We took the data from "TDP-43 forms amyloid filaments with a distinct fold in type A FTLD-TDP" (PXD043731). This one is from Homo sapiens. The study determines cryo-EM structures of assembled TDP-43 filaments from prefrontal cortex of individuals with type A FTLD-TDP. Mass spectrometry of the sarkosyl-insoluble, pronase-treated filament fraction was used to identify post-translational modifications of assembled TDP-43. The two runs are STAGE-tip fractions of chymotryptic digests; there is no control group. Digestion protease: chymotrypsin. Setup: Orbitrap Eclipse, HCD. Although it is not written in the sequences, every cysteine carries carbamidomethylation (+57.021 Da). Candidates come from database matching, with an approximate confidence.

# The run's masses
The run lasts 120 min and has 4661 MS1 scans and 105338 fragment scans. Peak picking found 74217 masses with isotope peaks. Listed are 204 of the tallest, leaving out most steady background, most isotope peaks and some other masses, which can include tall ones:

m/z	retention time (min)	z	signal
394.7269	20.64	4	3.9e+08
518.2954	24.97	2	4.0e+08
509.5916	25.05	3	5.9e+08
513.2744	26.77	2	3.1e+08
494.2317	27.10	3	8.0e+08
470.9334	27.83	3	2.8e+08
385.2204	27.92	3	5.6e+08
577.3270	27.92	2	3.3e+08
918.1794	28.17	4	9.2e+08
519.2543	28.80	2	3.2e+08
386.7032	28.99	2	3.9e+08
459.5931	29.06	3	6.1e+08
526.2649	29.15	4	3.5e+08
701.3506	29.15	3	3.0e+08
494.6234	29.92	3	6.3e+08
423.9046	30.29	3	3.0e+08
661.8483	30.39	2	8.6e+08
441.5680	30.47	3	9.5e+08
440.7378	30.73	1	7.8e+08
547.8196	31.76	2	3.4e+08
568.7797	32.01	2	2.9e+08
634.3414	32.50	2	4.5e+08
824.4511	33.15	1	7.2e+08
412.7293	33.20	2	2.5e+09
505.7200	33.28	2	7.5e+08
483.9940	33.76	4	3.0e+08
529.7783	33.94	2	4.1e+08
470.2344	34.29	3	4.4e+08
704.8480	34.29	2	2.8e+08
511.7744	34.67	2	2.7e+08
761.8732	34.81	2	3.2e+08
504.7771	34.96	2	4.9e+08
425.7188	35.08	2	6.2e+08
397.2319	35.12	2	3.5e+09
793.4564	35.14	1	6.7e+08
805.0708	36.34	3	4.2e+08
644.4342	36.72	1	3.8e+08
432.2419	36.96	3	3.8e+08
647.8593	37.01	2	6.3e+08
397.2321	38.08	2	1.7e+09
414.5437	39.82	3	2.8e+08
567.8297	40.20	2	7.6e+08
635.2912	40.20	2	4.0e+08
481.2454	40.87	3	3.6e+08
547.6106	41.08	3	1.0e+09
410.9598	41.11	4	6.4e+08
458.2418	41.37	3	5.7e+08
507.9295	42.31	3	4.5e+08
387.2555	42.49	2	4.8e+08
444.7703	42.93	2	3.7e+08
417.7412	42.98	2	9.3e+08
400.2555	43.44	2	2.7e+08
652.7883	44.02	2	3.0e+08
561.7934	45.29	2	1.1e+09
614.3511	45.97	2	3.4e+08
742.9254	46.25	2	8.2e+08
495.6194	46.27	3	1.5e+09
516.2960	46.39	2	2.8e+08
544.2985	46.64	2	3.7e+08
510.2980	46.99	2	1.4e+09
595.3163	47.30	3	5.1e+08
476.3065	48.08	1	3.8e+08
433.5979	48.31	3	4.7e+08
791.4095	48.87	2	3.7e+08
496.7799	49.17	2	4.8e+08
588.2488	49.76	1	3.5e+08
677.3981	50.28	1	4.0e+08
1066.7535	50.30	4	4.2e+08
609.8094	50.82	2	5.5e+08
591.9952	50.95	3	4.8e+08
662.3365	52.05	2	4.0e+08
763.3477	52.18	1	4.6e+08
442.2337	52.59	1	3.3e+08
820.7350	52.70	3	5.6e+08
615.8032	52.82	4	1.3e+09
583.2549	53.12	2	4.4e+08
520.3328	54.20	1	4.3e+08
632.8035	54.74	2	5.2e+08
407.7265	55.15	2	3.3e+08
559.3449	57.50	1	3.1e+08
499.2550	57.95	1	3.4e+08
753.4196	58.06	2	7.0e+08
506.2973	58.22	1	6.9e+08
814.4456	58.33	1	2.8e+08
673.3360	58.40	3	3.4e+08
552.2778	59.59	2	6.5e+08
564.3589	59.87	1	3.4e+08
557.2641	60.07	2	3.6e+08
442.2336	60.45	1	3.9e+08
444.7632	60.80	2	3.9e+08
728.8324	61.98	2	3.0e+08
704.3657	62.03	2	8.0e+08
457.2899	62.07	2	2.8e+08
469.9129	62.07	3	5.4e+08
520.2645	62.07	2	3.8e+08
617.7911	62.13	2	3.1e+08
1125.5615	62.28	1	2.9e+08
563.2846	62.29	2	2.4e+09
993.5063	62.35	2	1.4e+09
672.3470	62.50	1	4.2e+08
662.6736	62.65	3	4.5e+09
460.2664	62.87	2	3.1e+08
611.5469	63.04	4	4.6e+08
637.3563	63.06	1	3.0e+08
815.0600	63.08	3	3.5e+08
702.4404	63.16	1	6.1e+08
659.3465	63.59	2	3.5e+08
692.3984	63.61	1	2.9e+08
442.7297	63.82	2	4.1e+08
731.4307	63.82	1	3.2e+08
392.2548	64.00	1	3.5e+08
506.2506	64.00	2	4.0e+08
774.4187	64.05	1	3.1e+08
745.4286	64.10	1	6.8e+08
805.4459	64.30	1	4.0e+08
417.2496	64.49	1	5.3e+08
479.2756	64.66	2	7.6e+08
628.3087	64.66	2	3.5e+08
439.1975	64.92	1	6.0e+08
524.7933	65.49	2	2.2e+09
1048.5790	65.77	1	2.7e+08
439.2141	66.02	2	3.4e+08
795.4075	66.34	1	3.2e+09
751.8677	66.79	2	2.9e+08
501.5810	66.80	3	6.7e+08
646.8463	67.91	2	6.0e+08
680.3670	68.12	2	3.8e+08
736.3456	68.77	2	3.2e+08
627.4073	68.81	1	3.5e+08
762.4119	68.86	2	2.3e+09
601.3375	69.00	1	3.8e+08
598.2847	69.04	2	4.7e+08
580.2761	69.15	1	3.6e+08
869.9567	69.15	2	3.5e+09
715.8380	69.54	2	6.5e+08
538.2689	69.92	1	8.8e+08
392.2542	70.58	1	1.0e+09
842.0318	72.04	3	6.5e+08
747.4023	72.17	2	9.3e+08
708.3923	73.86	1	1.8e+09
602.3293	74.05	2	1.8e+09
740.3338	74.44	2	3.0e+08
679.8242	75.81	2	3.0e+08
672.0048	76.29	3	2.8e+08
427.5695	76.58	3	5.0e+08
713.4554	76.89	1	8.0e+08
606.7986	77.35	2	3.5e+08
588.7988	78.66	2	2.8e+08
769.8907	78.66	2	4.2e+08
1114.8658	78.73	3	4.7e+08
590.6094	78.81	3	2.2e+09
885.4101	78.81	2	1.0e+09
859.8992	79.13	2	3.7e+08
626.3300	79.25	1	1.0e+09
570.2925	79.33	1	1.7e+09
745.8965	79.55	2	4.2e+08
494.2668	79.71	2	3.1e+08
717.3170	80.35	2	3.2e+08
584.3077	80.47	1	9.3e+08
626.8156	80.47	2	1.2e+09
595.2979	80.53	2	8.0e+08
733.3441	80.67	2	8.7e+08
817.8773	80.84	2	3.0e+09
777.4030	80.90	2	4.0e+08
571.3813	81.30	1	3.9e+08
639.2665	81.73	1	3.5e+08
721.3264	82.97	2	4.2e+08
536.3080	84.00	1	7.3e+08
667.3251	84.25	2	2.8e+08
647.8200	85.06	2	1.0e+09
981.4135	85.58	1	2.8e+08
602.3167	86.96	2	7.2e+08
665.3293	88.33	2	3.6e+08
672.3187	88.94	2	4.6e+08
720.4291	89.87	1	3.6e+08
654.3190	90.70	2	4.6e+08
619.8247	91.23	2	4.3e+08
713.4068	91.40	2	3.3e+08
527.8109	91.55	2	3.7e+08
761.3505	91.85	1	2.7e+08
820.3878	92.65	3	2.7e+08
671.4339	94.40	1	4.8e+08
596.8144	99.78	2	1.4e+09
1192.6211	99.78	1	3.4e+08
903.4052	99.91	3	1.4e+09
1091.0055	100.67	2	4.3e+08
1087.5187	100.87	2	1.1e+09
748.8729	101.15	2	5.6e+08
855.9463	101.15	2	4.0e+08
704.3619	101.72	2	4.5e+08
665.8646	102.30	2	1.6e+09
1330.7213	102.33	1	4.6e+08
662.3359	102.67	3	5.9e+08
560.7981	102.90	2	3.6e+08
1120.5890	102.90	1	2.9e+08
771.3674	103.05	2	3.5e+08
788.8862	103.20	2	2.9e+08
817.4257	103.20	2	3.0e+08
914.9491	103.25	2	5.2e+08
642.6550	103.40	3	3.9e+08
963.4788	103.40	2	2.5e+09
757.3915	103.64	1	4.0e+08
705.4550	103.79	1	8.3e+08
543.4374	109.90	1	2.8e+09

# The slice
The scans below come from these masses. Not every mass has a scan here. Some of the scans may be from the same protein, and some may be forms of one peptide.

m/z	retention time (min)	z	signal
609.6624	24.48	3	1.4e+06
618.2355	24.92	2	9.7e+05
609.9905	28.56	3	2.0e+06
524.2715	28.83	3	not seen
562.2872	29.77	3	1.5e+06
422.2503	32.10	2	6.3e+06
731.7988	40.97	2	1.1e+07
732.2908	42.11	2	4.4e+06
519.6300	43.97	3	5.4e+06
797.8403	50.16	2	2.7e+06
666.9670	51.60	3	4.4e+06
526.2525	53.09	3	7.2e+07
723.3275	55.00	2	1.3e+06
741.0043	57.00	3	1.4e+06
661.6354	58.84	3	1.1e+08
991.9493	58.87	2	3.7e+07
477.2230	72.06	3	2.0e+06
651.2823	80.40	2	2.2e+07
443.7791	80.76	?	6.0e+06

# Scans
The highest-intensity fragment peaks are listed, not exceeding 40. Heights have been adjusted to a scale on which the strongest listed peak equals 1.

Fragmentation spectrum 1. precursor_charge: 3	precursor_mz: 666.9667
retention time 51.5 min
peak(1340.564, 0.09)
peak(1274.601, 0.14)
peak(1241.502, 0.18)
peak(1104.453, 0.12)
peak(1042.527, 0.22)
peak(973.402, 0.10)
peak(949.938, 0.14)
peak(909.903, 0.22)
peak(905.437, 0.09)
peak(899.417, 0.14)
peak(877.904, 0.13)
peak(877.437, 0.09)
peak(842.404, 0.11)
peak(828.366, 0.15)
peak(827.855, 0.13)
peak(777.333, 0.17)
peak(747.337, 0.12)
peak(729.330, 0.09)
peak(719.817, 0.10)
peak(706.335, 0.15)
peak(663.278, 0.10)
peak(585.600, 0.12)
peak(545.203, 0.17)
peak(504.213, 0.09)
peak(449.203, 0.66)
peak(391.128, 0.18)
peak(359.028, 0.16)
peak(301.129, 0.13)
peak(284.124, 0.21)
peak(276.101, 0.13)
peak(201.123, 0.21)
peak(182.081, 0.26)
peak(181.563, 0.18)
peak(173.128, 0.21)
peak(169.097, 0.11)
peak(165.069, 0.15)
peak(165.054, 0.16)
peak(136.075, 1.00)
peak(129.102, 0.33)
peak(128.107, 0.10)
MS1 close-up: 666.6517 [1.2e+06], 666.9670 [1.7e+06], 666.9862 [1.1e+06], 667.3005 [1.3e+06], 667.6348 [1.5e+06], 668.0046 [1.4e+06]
Fragment annotation: 136.075 imm(Y) | 182.081 y_1 | 276.101 b_2 | 391.128 b_3 | 504.213 b_4 | 706.335 b_12²⁺ | 729.330 b_6-H2O | 747.337 b_6 | 1274.601 b_11
Peptide matches:
#1 M(ox)QDLKDVTNNVHYENY | high

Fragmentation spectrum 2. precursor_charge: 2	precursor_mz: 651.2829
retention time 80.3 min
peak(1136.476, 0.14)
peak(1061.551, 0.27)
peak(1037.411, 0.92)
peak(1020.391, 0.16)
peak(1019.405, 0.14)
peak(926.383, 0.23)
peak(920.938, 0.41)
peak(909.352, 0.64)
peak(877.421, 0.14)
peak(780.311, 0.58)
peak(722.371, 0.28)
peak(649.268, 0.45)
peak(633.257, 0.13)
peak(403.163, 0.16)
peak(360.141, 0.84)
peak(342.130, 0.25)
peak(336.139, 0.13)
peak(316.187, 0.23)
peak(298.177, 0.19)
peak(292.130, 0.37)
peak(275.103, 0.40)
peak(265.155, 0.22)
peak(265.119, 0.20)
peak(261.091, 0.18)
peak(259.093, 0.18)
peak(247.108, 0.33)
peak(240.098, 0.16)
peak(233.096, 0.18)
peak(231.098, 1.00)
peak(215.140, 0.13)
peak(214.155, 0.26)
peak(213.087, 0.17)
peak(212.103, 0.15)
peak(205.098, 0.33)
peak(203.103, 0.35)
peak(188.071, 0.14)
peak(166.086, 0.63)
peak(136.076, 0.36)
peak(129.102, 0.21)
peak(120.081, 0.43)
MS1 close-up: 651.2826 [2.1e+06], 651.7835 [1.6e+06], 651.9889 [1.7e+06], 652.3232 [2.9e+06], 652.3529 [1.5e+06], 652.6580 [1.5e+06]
Fragment annotation: 120.081 imm(F) | 166.086 y_1 | 265.155 y_2 | 649.268 b_5 | 780.311 b_6 | 909.352 b_7 | 1019.405 b_8-H2O | 1020.391 b_8-NH3 | 1037.411 b_8 | 1136.476 b_9
Peptide matches:
#1 KMEMEMEQVF | very high

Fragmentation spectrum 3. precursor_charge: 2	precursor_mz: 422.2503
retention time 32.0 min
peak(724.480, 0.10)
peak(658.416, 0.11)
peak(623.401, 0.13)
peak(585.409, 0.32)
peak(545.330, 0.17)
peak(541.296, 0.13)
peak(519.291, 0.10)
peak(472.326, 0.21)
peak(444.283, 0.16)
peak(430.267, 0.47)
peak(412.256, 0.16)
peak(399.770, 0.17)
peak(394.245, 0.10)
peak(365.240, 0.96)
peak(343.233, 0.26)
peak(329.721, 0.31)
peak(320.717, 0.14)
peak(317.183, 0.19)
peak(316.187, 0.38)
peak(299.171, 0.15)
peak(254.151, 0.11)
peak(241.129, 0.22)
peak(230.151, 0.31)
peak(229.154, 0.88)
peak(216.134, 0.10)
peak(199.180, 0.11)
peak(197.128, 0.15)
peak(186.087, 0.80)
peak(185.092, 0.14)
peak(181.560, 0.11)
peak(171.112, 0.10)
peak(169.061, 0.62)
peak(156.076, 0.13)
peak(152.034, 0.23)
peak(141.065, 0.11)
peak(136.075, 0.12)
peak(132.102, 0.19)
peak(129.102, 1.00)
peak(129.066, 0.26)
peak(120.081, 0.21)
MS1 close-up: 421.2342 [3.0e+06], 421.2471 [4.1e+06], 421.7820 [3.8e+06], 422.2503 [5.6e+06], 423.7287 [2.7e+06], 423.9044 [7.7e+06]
Fragment annotation: 132.102 y_1 | 169.061 b_2-NH3 | 186.087 b_2 | 229.154 y_2 | 299.171 b_3 | 316.187 y_3 | 317.183 internal-TKS | 343.233 internal-LTK | 430.267 internal-LTKS | 444.283 y_4 | 545.330 y_5 | 658.416 y_6
Peptide matches:
#1 GQLTKSPL | very high

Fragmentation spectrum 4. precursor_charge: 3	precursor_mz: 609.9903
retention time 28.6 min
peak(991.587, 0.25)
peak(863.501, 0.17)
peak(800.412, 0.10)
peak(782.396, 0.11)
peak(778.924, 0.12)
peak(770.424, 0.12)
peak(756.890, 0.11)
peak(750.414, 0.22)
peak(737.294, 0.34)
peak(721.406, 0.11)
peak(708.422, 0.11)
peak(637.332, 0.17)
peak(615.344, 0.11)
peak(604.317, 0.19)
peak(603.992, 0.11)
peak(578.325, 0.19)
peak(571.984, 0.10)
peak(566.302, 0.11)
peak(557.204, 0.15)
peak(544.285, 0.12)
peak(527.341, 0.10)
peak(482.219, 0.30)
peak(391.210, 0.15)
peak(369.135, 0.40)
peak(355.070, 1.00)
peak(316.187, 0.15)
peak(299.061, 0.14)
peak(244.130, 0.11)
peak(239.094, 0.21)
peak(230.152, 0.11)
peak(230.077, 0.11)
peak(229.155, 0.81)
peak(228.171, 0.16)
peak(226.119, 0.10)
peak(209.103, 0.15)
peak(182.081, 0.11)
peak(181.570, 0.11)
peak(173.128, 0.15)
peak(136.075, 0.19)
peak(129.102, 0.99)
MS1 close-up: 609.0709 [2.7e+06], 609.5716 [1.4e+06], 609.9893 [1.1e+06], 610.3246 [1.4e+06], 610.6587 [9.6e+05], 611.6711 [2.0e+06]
Fragment annotation: 229.155 y_2 | 244.130 a_3 | 316.187 y_3 | 369.135 b_4-H2O | 603.992 prec-H2O³⁺ | 604.317 prec-NH3³⁺ | 721.406 y_13²⁺ | 756.890 b_14²⁺ | 778.924 y_14²⁺ | 800.412 b_15²⁺
Peptide matches:
#1 N(deam)GVDNNKNKGQLTKSPL | moderate

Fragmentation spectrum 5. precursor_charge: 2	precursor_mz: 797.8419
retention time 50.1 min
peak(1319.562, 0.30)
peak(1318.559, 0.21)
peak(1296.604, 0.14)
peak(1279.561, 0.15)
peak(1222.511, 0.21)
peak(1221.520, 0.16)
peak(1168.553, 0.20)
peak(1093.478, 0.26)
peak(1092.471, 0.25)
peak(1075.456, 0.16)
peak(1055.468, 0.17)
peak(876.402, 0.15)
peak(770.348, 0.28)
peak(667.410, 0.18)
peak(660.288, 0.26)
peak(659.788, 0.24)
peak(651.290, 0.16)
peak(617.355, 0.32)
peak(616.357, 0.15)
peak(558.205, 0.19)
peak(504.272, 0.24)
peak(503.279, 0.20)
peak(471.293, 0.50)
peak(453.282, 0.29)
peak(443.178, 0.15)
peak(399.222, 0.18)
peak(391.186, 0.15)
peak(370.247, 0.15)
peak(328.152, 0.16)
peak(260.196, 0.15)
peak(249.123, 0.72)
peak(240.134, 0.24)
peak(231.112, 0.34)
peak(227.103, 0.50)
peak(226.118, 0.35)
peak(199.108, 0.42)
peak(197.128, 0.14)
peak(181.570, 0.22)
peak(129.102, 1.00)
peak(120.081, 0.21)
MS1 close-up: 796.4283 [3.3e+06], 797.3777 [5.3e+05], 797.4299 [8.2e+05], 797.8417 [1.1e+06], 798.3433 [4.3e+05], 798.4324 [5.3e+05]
Fragment annotation: 120.081 imm(F) | 249.123 a_2 | 260.196 y_2 | 328.152 internal-PET | 443.178 internal-PETD | 503.279 y_4 | 558.205 internal-PETDD | 659.788 y_11²⁺ | 660.288 y_11²⁺+i | 876.402 y_7 | 1075.456 y_9-NH3 | 1092.471 y_9 | 1093.478 y_9+i | 1221.520 y_10 | 1318.559 y_11 | 1319.562 y_11+i
Peptide matches:
#1 EFPETDDEEENKL | very high

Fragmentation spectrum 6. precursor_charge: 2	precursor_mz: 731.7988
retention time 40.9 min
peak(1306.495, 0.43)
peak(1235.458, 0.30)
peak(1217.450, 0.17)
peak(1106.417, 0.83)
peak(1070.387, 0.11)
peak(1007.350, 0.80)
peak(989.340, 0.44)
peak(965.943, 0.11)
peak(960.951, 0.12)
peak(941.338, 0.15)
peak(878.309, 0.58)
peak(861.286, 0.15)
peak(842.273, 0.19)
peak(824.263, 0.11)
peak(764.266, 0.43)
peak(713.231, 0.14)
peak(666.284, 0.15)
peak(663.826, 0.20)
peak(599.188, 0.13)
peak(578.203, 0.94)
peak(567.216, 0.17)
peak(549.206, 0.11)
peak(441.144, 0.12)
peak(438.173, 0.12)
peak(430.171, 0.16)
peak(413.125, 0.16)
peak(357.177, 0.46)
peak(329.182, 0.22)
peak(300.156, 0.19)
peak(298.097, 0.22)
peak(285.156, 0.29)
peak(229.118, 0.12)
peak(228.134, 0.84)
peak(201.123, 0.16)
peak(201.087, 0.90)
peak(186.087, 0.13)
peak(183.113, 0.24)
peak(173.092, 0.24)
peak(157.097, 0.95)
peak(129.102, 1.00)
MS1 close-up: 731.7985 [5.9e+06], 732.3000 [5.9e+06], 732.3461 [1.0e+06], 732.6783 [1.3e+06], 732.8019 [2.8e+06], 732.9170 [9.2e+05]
Fragment annotation: 129.102 a_2 | 157.097 b_2 | 173.092 internal-AE-CO | 201.087 internal-AE | 201.123 internal-EV-CO | 228.134 b_3 | 229.118 internal-EV | 298.097 internal-HC | 300.156 internal-VAE | 329.182 a_4 | 357.177 b_4 | 413.125 internal-HCD | 438.173 internal-NGEH | 441.144 y_3 | 578.203 y_4 | 764.266 y_6 | 861.286 y_7-NH3 | 878.309 y_7 | 989.340 y_8-H2O | 1007.350 y_8 | 1106.417 y_9 | 1217.450 y_10-H2O | 1235.458 y_10 | 1306.495 y_11
Peptide matches:
#1 GVAEVENGEHCDF | very high

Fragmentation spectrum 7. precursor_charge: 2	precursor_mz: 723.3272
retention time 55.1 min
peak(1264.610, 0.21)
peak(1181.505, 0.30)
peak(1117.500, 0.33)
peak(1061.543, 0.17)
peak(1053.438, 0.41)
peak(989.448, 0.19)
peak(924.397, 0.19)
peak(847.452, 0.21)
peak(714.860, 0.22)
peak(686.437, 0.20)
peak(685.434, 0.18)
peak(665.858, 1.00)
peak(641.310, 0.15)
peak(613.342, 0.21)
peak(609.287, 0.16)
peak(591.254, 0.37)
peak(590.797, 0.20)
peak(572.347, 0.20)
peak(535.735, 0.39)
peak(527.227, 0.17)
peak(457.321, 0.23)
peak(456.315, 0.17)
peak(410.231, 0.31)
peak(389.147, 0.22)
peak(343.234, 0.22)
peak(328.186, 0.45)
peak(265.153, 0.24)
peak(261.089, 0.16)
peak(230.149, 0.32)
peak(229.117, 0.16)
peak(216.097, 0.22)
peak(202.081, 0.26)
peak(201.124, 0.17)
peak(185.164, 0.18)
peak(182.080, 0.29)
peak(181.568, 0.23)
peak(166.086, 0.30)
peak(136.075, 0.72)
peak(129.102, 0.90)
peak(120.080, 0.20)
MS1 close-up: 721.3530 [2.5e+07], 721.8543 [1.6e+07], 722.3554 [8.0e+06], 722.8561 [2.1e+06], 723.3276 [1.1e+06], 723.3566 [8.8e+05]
Fragment annotation: 120.080 imm(F) | 166.086 y_1 | 265.153 y_2 | 527.227 b_8²⁺ | 591.254 b_9²⁺ | 924.397 b_7 | 989.448 b_8-CH4SO | 1053.438 b_8 | 1117.500 b_9-CH4SO | 1181.505 b_9
Peptide matches:
#1 KKMEM(ox)EMEQVF | low
#2 KKM(ox)EMEMEQVF | very low
#3 KKMEMEM(ox)EQVF | very low
The fragments leave the site open.

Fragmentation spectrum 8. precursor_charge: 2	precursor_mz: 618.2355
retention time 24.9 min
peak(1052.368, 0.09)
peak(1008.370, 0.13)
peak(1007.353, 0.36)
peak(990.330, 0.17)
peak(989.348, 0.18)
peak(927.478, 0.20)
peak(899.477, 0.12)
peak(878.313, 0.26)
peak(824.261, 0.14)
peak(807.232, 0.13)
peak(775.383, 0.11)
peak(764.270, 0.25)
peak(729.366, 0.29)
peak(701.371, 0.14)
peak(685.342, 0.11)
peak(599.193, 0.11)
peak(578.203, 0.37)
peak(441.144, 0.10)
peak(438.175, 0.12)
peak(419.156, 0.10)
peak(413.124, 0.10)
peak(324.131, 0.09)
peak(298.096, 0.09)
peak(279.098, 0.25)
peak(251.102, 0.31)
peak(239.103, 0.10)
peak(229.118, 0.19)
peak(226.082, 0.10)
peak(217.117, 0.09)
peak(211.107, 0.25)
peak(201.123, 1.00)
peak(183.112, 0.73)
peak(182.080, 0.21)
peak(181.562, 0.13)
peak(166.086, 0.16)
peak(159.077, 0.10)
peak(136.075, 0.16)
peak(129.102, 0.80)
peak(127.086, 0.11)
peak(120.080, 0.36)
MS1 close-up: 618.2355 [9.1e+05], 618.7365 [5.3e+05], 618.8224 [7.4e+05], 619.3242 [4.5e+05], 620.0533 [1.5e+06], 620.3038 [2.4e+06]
Relative to scan 6, this peptide measures about 227.13 Da lighter. Recurring here: that scan's y_3, y_4, y_6, y_7 and y_8.
Fragment annotation: 120.080 imm(F) | 166.086 y_1 | 201.123 a_2 | 211.107 b_2-H2O | 229.118 b_2 | 298.096 internal-HC | 324.131 internal-GEH | 413.124 internal-HCD | 438.175 internal-NGEH | 441.144 y_3 | 578.203 y_4 | 764.270 y_6 | 878.313 y_7 | 989.348 y_8-H2O | 990.330 y_8-NH3 | 1007.353 y_8 | 1052.368 b_9-H2O
Peptide matches:
#1 EVENGEHCDF | very high

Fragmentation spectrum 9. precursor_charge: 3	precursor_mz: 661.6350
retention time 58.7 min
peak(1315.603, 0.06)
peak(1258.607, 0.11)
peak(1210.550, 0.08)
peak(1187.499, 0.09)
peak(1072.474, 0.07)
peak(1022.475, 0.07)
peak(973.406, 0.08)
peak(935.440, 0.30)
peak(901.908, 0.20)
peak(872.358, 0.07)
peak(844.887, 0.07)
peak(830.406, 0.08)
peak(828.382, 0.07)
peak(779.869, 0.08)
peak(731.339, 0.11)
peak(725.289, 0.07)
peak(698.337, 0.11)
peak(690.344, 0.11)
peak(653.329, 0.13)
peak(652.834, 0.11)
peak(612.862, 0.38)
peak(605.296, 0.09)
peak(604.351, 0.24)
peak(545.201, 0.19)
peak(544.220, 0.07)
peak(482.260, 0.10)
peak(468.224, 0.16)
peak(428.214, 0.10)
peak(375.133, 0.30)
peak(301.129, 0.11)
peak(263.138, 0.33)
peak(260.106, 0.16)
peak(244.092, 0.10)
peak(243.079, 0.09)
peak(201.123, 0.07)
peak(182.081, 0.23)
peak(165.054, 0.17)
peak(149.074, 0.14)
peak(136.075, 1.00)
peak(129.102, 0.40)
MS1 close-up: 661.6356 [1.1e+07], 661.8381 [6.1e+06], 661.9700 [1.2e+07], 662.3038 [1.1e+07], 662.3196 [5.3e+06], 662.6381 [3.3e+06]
Relative to scan 1, the neutral mass is about 16.00 Da lighter. The peaks in common include that scan's y_1. Shifted by that mass, divided by the ion's charge: scan 1's b_2 to 260.106, b_3 to 375.133, b_6 to 731.339, b_11 to 1258.607, b_12²⁺ to 698.337.
Fragment annotation: 136.075 imm(Y) | 182.081 y_1 | 243.079 b_2-NH3 | 260.106 b_2 | 375.133 b_3 | 698.337 b_12²⁺ | 725.289 y_5 | 731.339 b_6 | 779.869 b_13²⁺ | 830.406 b_7 | 1258.607 b_11
Peptide matches:
#1 MQDLKDVTNNVHYENY | very high

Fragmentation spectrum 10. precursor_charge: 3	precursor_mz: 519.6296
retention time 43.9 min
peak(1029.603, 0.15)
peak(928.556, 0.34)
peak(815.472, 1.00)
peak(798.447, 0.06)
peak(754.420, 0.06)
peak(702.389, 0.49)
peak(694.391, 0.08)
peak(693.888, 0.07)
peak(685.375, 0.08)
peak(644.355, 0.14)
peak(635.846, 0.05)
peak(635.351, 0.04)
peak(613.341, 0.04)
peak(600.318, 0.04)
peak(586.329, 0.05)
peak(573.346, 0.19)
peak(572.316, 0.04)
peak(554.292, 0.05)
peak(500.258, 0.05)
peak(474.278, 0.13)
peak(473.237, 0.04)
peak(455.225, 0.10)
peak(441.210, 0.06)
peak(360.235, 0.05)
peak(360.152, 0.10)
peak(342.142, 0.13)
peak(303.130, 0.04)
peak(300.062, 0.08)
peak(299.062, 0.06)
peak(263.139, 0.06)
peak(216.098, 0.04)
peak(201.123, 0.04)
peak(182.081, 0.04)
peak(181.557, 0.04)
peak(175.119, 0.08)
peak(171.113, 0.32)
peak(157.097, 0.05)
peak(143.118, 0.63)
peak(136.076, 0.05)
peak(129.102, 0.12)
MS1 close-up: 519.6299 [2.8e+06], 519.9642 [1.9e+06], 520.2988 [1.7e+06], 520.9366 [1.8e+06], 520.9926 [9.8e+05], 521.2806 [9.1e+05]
Fragment annotation: 129.102 internal-VG-CO | 143.118 a_2 | 157.097 internal-VG | 171.113 b_2 | 175.119 y_1 | 216.098 internal-NT | 303.130 internal-SNT | 360.152 internal-GSNT | 360.235 y_3 | 474.278 y_4 | 573.346 y_5 | 635.351 y_12-H2O²⁺ | 635.846 y_12-NH3²⁺ | 644.355 y_12²⁺ | 693.888 y_13²⁺ | 694.391 y_13²⁺+i | 702.389 y_6 | 798.447 y_7-NH3 | 815.472 y_7 | 928.556 y_8 | 1029.603 y_9
Peptide matches:
#1 AVVGSNTIIEVNGKR | very high

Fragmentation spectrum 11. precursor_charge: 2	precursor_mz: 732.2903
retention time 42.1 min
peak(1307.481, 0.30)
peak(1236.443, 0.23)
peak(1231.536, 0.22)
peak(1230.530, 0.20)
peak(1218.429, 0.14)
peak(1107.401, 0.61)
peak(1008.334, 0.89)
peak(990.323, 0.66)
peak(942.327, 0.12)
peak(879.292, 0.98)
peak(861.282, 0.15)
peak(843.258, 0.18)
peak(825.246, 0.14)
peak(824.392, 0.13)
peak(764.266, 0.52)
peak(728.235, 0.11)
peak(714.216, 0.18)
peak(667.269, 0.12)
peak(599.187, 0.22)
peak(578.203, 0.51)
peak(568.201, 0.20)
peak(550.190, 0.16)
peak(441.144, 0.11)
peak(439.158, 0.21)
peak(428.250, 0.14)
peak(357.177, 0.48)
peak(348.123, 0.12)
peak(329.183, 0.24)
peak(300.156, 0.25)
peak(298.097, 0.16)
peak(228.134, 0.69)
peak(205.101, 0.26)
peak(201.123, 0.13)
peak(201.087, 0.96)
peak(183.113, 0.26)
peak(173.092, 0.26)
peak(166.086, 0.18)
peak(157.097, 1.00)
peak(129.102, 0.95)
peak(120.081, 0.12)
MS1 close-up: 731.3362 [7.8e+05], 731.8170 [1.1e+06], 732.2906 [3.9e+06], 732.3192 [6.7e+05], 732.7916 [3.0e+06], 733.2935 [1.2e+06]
Relative to scan 6, the neutral mass is about 0.98 Da heavier. The peaks in common include scan 6's b_2, b_3, b_4, y_3, y_4 and y_6. Moved by the same mass: scan 6's y_7 to 879.292, y_8 to 1008.334, y_9 to 1107.401, y_10 to 1236.443, y_11 to 1307.481.
Fragment annotation: 120.081 imm(F) | 129.102 a_2 | 157.097 b_2 | 166.086 y_1 | 173.092 internal-AE-CO | 201.087 internal-AE | 228.134 b_3 | 298.097 internal-HC | 300.156 internal-VAE | 329.183 a_4 | 357.177 b_4 | 439.158 internal-N(deam)GEH | 441.144 y_3 | 578.203 y_4 | 764.266 y_6 | 861.282 y_7-H2O | 879.292 y_7 | 990.323 y_8-H2O | 1008.334 y_8 | 1107.401 y_9 | 1218.429 y_10-H2O | 1236.443 y_10 | 1307.481 y_11
Peptide matches:
#1 GVAEVEN(deam)GEHCDF | very high

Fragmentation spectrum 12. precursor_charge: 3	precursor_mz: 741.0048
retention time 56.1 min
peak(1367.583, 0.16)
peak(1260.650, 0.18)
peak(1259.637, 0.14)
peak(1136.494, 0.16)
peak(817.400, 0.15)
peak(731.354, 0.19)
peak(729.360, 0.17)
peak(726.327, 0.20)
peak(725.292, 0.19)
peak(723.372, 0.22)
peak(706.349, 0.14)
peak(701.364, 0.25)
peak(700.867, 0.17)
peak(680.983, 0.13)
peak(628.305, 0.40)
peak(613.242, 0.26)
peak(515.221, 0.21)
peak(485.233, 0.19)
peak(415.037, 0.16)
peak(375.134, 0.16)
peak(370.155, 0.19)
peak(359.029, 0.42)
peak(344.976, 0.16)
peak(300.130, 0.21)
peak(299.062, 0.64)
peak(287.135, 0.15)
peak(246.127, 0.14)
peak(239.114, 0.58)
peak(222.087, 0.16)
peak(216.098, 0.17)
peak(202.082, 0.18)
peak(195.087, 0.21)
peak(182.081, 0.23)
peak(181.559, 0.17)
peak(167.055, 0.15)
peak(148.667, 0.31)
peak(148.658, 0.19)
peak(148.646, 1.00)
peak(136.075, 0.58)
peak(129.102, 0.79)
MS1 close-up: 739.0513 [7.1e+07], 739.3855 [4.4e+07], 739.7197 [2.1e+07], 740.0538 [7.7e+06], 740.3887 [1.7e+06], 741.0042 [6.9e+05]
Relative to scan 9, the neutral mass is about 238.11 Da heavier. Recurring here: that scan's y_1 and y_5. Moved by the same mass, divided by the ion's charge: that scan's b_3 to 613.242 (b_5 here), b_12²⁺ to 817.400 (b_14²⁺ here).
Fragment annotation: 136.075 imm(Y) | 182.081 y_1 | 239.114 b_2 | 370.155 b_3 | 375.134 internal-MQD | 485.233 b_8²⁺ | 613.242 b_5 | 725.292 y_5 | 726.327 b_6 | 817.400 b_14²⁺ | 1367.583 y_11
Peptide matches:
#1 THMQDLKDVTNNVHYENY | very high

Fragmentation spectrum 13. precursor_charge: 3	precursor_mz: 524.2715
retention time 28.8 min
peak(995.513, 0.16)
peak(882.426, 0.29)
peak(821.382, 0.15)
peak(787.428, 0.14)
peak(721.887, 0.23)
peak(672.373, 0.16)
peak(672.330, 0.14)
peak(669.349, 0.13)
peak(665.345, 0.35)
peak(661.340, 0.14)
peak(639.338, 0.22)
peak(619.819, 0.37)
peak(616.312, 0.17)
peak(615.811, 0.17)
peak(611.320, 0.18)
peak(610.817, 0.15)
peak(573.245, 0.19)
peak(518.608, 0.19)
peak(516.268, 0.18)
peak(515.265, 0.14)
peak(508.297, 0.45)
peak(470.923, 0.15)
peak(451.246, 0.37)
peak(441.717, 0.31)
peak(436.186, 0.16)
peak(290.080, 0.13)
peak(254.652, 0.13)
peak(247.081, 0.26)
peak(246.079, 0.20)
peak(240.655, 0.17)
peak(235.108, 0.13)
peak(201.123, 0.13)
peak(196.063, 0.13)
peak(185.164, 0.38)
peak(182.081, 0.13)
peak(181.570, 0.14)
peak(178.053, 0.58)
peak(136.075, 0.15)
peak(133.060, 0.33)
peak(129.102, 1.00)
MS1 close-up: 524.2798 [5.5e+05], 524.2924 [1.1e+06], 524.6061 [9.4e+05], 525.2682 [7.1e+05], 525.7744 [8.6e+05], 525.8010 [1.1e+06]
Fragment annotation: 133.060 y_1 | 254.652 b_4²⁺ | 441.717 b_7²⁺ | 508.297 b_4 | 610.817 b_10-H2O²⁺ | 611.320 b_10-H2O²⁺+i | 619.819 b_10²⁺ | 639.338 b_5 | 669.349 b_11²⁺ | 882.426 b_7 | 995.513 b_8
Peptide matches:
#1 IRTHMQDLKDVTN | very high

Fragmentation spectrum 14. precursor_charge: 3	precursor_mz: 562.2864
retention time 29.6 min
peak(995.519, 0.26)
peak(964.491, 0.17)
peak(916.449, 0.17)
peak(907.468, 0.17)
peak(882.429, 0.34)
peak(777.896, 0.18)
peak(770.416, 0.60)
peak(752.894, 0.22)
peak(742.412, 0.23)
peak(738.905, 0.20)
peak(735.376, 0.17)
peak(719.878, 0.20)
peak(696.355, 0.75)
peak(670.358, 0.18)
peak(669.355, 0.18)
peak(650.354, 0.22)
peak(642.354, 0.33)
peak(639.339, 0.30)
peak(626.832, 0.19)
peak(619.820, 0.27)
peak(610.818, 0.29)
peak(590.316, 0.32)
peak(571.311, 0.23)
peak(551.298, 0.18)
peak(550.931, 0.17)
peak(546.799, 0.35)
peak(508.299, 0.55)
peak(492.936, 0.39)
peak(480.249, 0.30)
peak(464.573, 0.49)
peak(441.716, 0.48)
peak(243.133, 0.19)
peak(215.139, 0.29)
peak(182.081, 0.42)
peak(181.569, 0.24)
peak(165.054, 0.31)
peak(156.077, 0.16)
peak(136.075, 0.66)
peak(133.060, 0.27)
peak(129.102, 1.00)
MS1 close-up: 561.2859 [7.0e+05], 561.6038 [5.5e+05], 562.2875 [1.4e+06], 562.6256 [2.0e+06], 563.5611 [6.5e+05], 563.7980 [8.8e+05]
Relative to scan 13, this peptide measures about 114.04 Da heavier. Recurring here: that scan's b_4, b_5, b_7, b_7²⁺, b_8, b_10²⁺, b_11²⁺ and y_1.
Fragment annotation: 133.060 y_1 | 441.716 b_7²⁺ | 508.299 b_4 | 610.818 b_10-H2O²⁺ | 619.820 b_10²⁺ | 639.339 b_5 | 669.355 b_11²⁺ | 719.878 b_12²⁺ | 882.429 b_7 | 995.519 b_8
Peptide matches:
#1 IRTHMQDLKDVTNN | very high

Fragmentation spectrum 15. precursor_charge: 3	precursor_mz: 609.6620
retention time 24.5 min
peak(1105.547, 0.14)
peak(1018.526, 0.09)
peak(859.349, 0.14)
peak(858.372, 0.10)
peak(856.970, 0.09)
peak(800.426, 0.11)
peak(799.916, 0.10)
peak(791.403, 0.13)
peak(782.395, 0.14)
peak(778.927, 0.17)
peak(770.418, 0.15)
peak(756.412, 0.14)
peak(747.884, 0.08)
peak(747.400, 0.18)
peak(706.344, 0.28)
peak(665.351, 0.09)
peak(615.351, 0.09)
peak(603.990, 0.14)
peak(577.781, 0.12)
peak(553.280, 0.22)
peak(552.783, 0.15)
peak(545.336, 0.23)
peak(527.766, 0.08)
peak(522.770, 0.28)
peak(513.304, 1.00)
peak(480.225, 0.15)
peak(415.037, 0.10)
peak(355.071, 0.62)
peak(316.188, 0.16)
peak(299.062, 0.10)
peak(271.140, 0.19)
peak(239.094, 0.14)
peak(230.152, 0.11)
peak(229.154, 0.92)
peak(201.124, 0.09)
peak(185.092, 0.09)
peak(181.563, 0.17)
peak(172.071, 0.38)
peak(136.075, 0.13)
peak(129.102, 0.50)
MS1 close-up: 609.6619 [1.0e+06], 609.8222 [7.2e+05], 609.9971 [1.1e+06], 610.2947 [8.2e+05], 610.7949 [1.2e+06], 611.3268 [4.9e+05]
Relative to scan 3, this peptide measures about 983.48 Da heavier. Recurring here: that scan's y_2, y_3 and y_5.
Fragment annotation: 172.071 b_2 | 229.154 y_2 | 271.140 b_3 | 316.188 y_3 | 545.336 y_5 | 603.990 prec-NH3³⁺ | 747.400 b_14-H2O²⁺ | 747.884 b_14-NH3²⁺ | 756.412 b_14²⁺ | 770.418 y_14-NH3²⁺ | 778.927 y_14²⁺ | 791.403 b_15-NH3²⁺ | 799.916 b_15²⁺ | 856.970 y_16²⁺
Peptide matches:
#1 NGVDNNKNKGQLTKSPL | high

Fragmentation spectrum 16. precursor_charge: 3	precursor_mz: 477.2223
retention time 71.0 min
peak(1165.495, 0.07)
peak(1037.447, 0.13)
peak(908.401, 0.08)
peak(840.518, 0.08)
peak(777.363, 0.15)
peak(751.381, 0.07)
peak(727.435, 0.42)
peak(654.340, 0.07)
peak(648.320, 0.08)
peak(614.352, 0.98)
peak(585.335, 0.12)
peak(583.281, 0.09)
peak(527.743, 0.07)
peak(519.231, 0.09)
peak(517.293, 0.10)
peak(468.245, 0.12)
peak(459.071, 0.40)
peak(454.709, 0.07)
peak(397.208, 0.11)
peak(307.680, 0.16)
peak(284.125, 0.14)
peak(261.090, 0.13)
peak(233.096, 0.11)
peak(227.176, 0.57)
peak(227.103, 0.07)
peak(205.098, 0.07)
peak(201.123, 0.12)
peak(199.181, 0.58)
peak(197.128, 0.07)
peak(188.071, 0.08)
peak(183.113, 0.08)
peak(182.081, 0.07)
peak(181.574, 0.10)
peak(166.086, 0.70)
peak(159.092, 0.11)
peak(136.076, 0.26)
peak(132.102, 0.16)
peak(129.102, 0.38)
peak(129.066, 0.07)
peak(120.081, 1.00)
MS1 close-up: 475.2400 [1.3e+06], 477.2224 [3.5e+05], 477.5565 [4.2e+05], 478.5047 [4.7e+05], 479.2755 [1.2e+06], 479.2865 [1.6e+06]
Compared with scan 2, this peptide measures about 128.09 Da heavier. Shared peaks include scan 2's y_1. Moved by the same mass: scan 2's b_5 to 777.363 (b_6 here), b_6 to 908.401 (b_7 here), b_7 to 1037.447 (b_8 here), b_8 to 1165.495 (b_9 here).
Fragment annotation: 120.081 imm(F) | 129.102 b_2²⁺ | 166.086 y_1 | 454.709 b_7²⁺ | 519.231 b_8²⁺ | 648.320 b_5 | 777.363 b_6 | 908.401 b_7 | 1037.447 b_8 | 1165.495 b_9
Peptide matches:
#1 KKMEMEMEQVF | very high

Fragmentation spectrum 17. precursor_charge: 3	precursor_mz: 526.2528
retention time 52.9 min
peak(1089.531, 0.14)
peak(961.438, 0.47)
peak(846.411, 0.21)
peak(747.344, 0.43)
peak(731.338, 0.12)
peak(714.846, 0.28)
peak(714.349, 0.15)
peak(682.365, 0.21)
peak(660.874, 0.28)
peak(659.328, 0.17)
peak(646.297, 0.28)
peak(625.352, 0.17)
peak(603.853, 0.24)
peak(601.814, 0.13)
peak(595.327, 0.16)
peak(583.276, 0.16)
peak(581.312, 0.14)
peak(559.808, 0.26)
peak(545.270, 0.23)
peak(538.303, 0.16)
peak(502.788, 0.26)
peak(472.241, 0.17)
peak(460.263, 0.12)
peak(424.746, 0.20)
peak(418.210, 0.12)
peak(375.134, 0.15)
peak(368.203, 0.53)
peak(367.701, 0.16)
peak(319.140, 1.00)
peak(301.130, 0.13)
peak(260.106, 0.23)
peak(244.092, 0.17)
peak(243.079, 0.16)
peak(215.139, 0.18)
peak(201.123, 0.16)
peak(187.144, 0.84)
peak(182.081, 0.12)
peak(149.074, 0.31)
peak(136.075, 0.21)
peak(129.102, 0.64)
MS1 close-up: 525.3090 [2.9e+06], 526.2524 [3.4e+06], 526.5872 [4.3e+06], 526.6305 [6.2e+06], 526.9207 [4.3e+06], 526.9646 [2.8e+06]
Against scan 9, the neutral mass is about 406.15 Da lighter. The peaks in common include that scan's b_2, b_3, b_6 and y_1. Moved by the same mass: that scan's y_5 to 319.140 (y_2 here).
Fragment annotation: 136.075 imm(Y) | 182.081 y_1 | 201.123 internal-VT | 243.079 b_2-NH3 | 244.092 internal-QD | 260.106 b_2 | 301.130 y_2-H2O | 319.140 y_2 | 375.134 b_3 | 418.210 y_3 | 472.241 internal-DLKD | 545.270 y_9²⁺ | 601.814 y_10²⁺ | 646.297 y_5 | 659.328 y_11²⁺ | 714.349 y_12-H2O²⁺ | 714.846 y_12-NH3²⁺ | 731.338 b_6 | 747.344 y_6 | 846.411 y_7 | 961.438 y_8 | 1089.531 y_9
Peptide matches:
#1 MQDLKDVTNNVHY | very high

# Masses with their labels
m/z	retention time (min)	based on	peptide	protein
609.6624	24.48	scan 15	NGVDNNKNKGQLTKSPL	SEPTIN7
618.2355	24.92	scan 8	EVENGEHCDF	SEPTIN7
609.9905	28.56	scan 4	N(deam)GVDNNKNKGQLTKSPL (uncertain)	SEPTIN7, if the peptide is right
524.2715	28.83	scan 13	IRTHMQDLKDVTN	SEPTIN7
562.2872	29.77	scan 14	IRTHMQDLKDVTNN	SEPTIN7
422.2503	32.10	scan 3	GQLTKSPL	SEPTIN7
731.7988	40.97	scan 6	GVAEVENGEHCDF	SEPTIN7
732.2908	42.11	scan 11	GVAEVEN(deam)GEHCDF	SEPTIN7
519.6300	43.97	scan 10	AVVGSNTIIEVNGKR	SEPTIN7
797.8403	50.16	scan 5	EFPETDDEEENKL	SEPTIN7
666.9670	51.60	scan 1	M(ox)QDLKDVTNNVHYENY	SEPTIN7
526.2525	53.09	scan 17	MQDLKDVTNNVHY	SEPTIN7
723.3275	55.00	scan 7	KKMEM(ox)EMEQVF (site uncertain)	SEPTIN7
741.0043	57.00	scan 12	THMQDLKDVTNNVHYENY	SEPTIN7
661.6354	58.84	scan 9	MQDLKDVTNNVHYENY	SEPTIN7
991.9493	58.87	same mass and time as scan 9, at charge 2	MQDLKDVTNNVHYENY	SEPTIN7
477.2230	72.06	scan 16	KKMEMEMEQVF	SEPTIN7
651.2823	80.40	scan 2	KMEMEMEQVF	SEPTIN7
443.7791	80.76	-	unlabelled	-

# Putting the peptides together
- Scans 1, 2, 3, 5, 6, 7, 8, 9, 10, 11, 12, 13, 14, 15, 16 and 17: 13 peptides of Septin-7 (SEPTIN7, Q16181). These scans cover residues 224-236, 247-261, 270-282, 290-309, 320-336 and 351-361 of its 437 residues. Scan 4 may belong here too.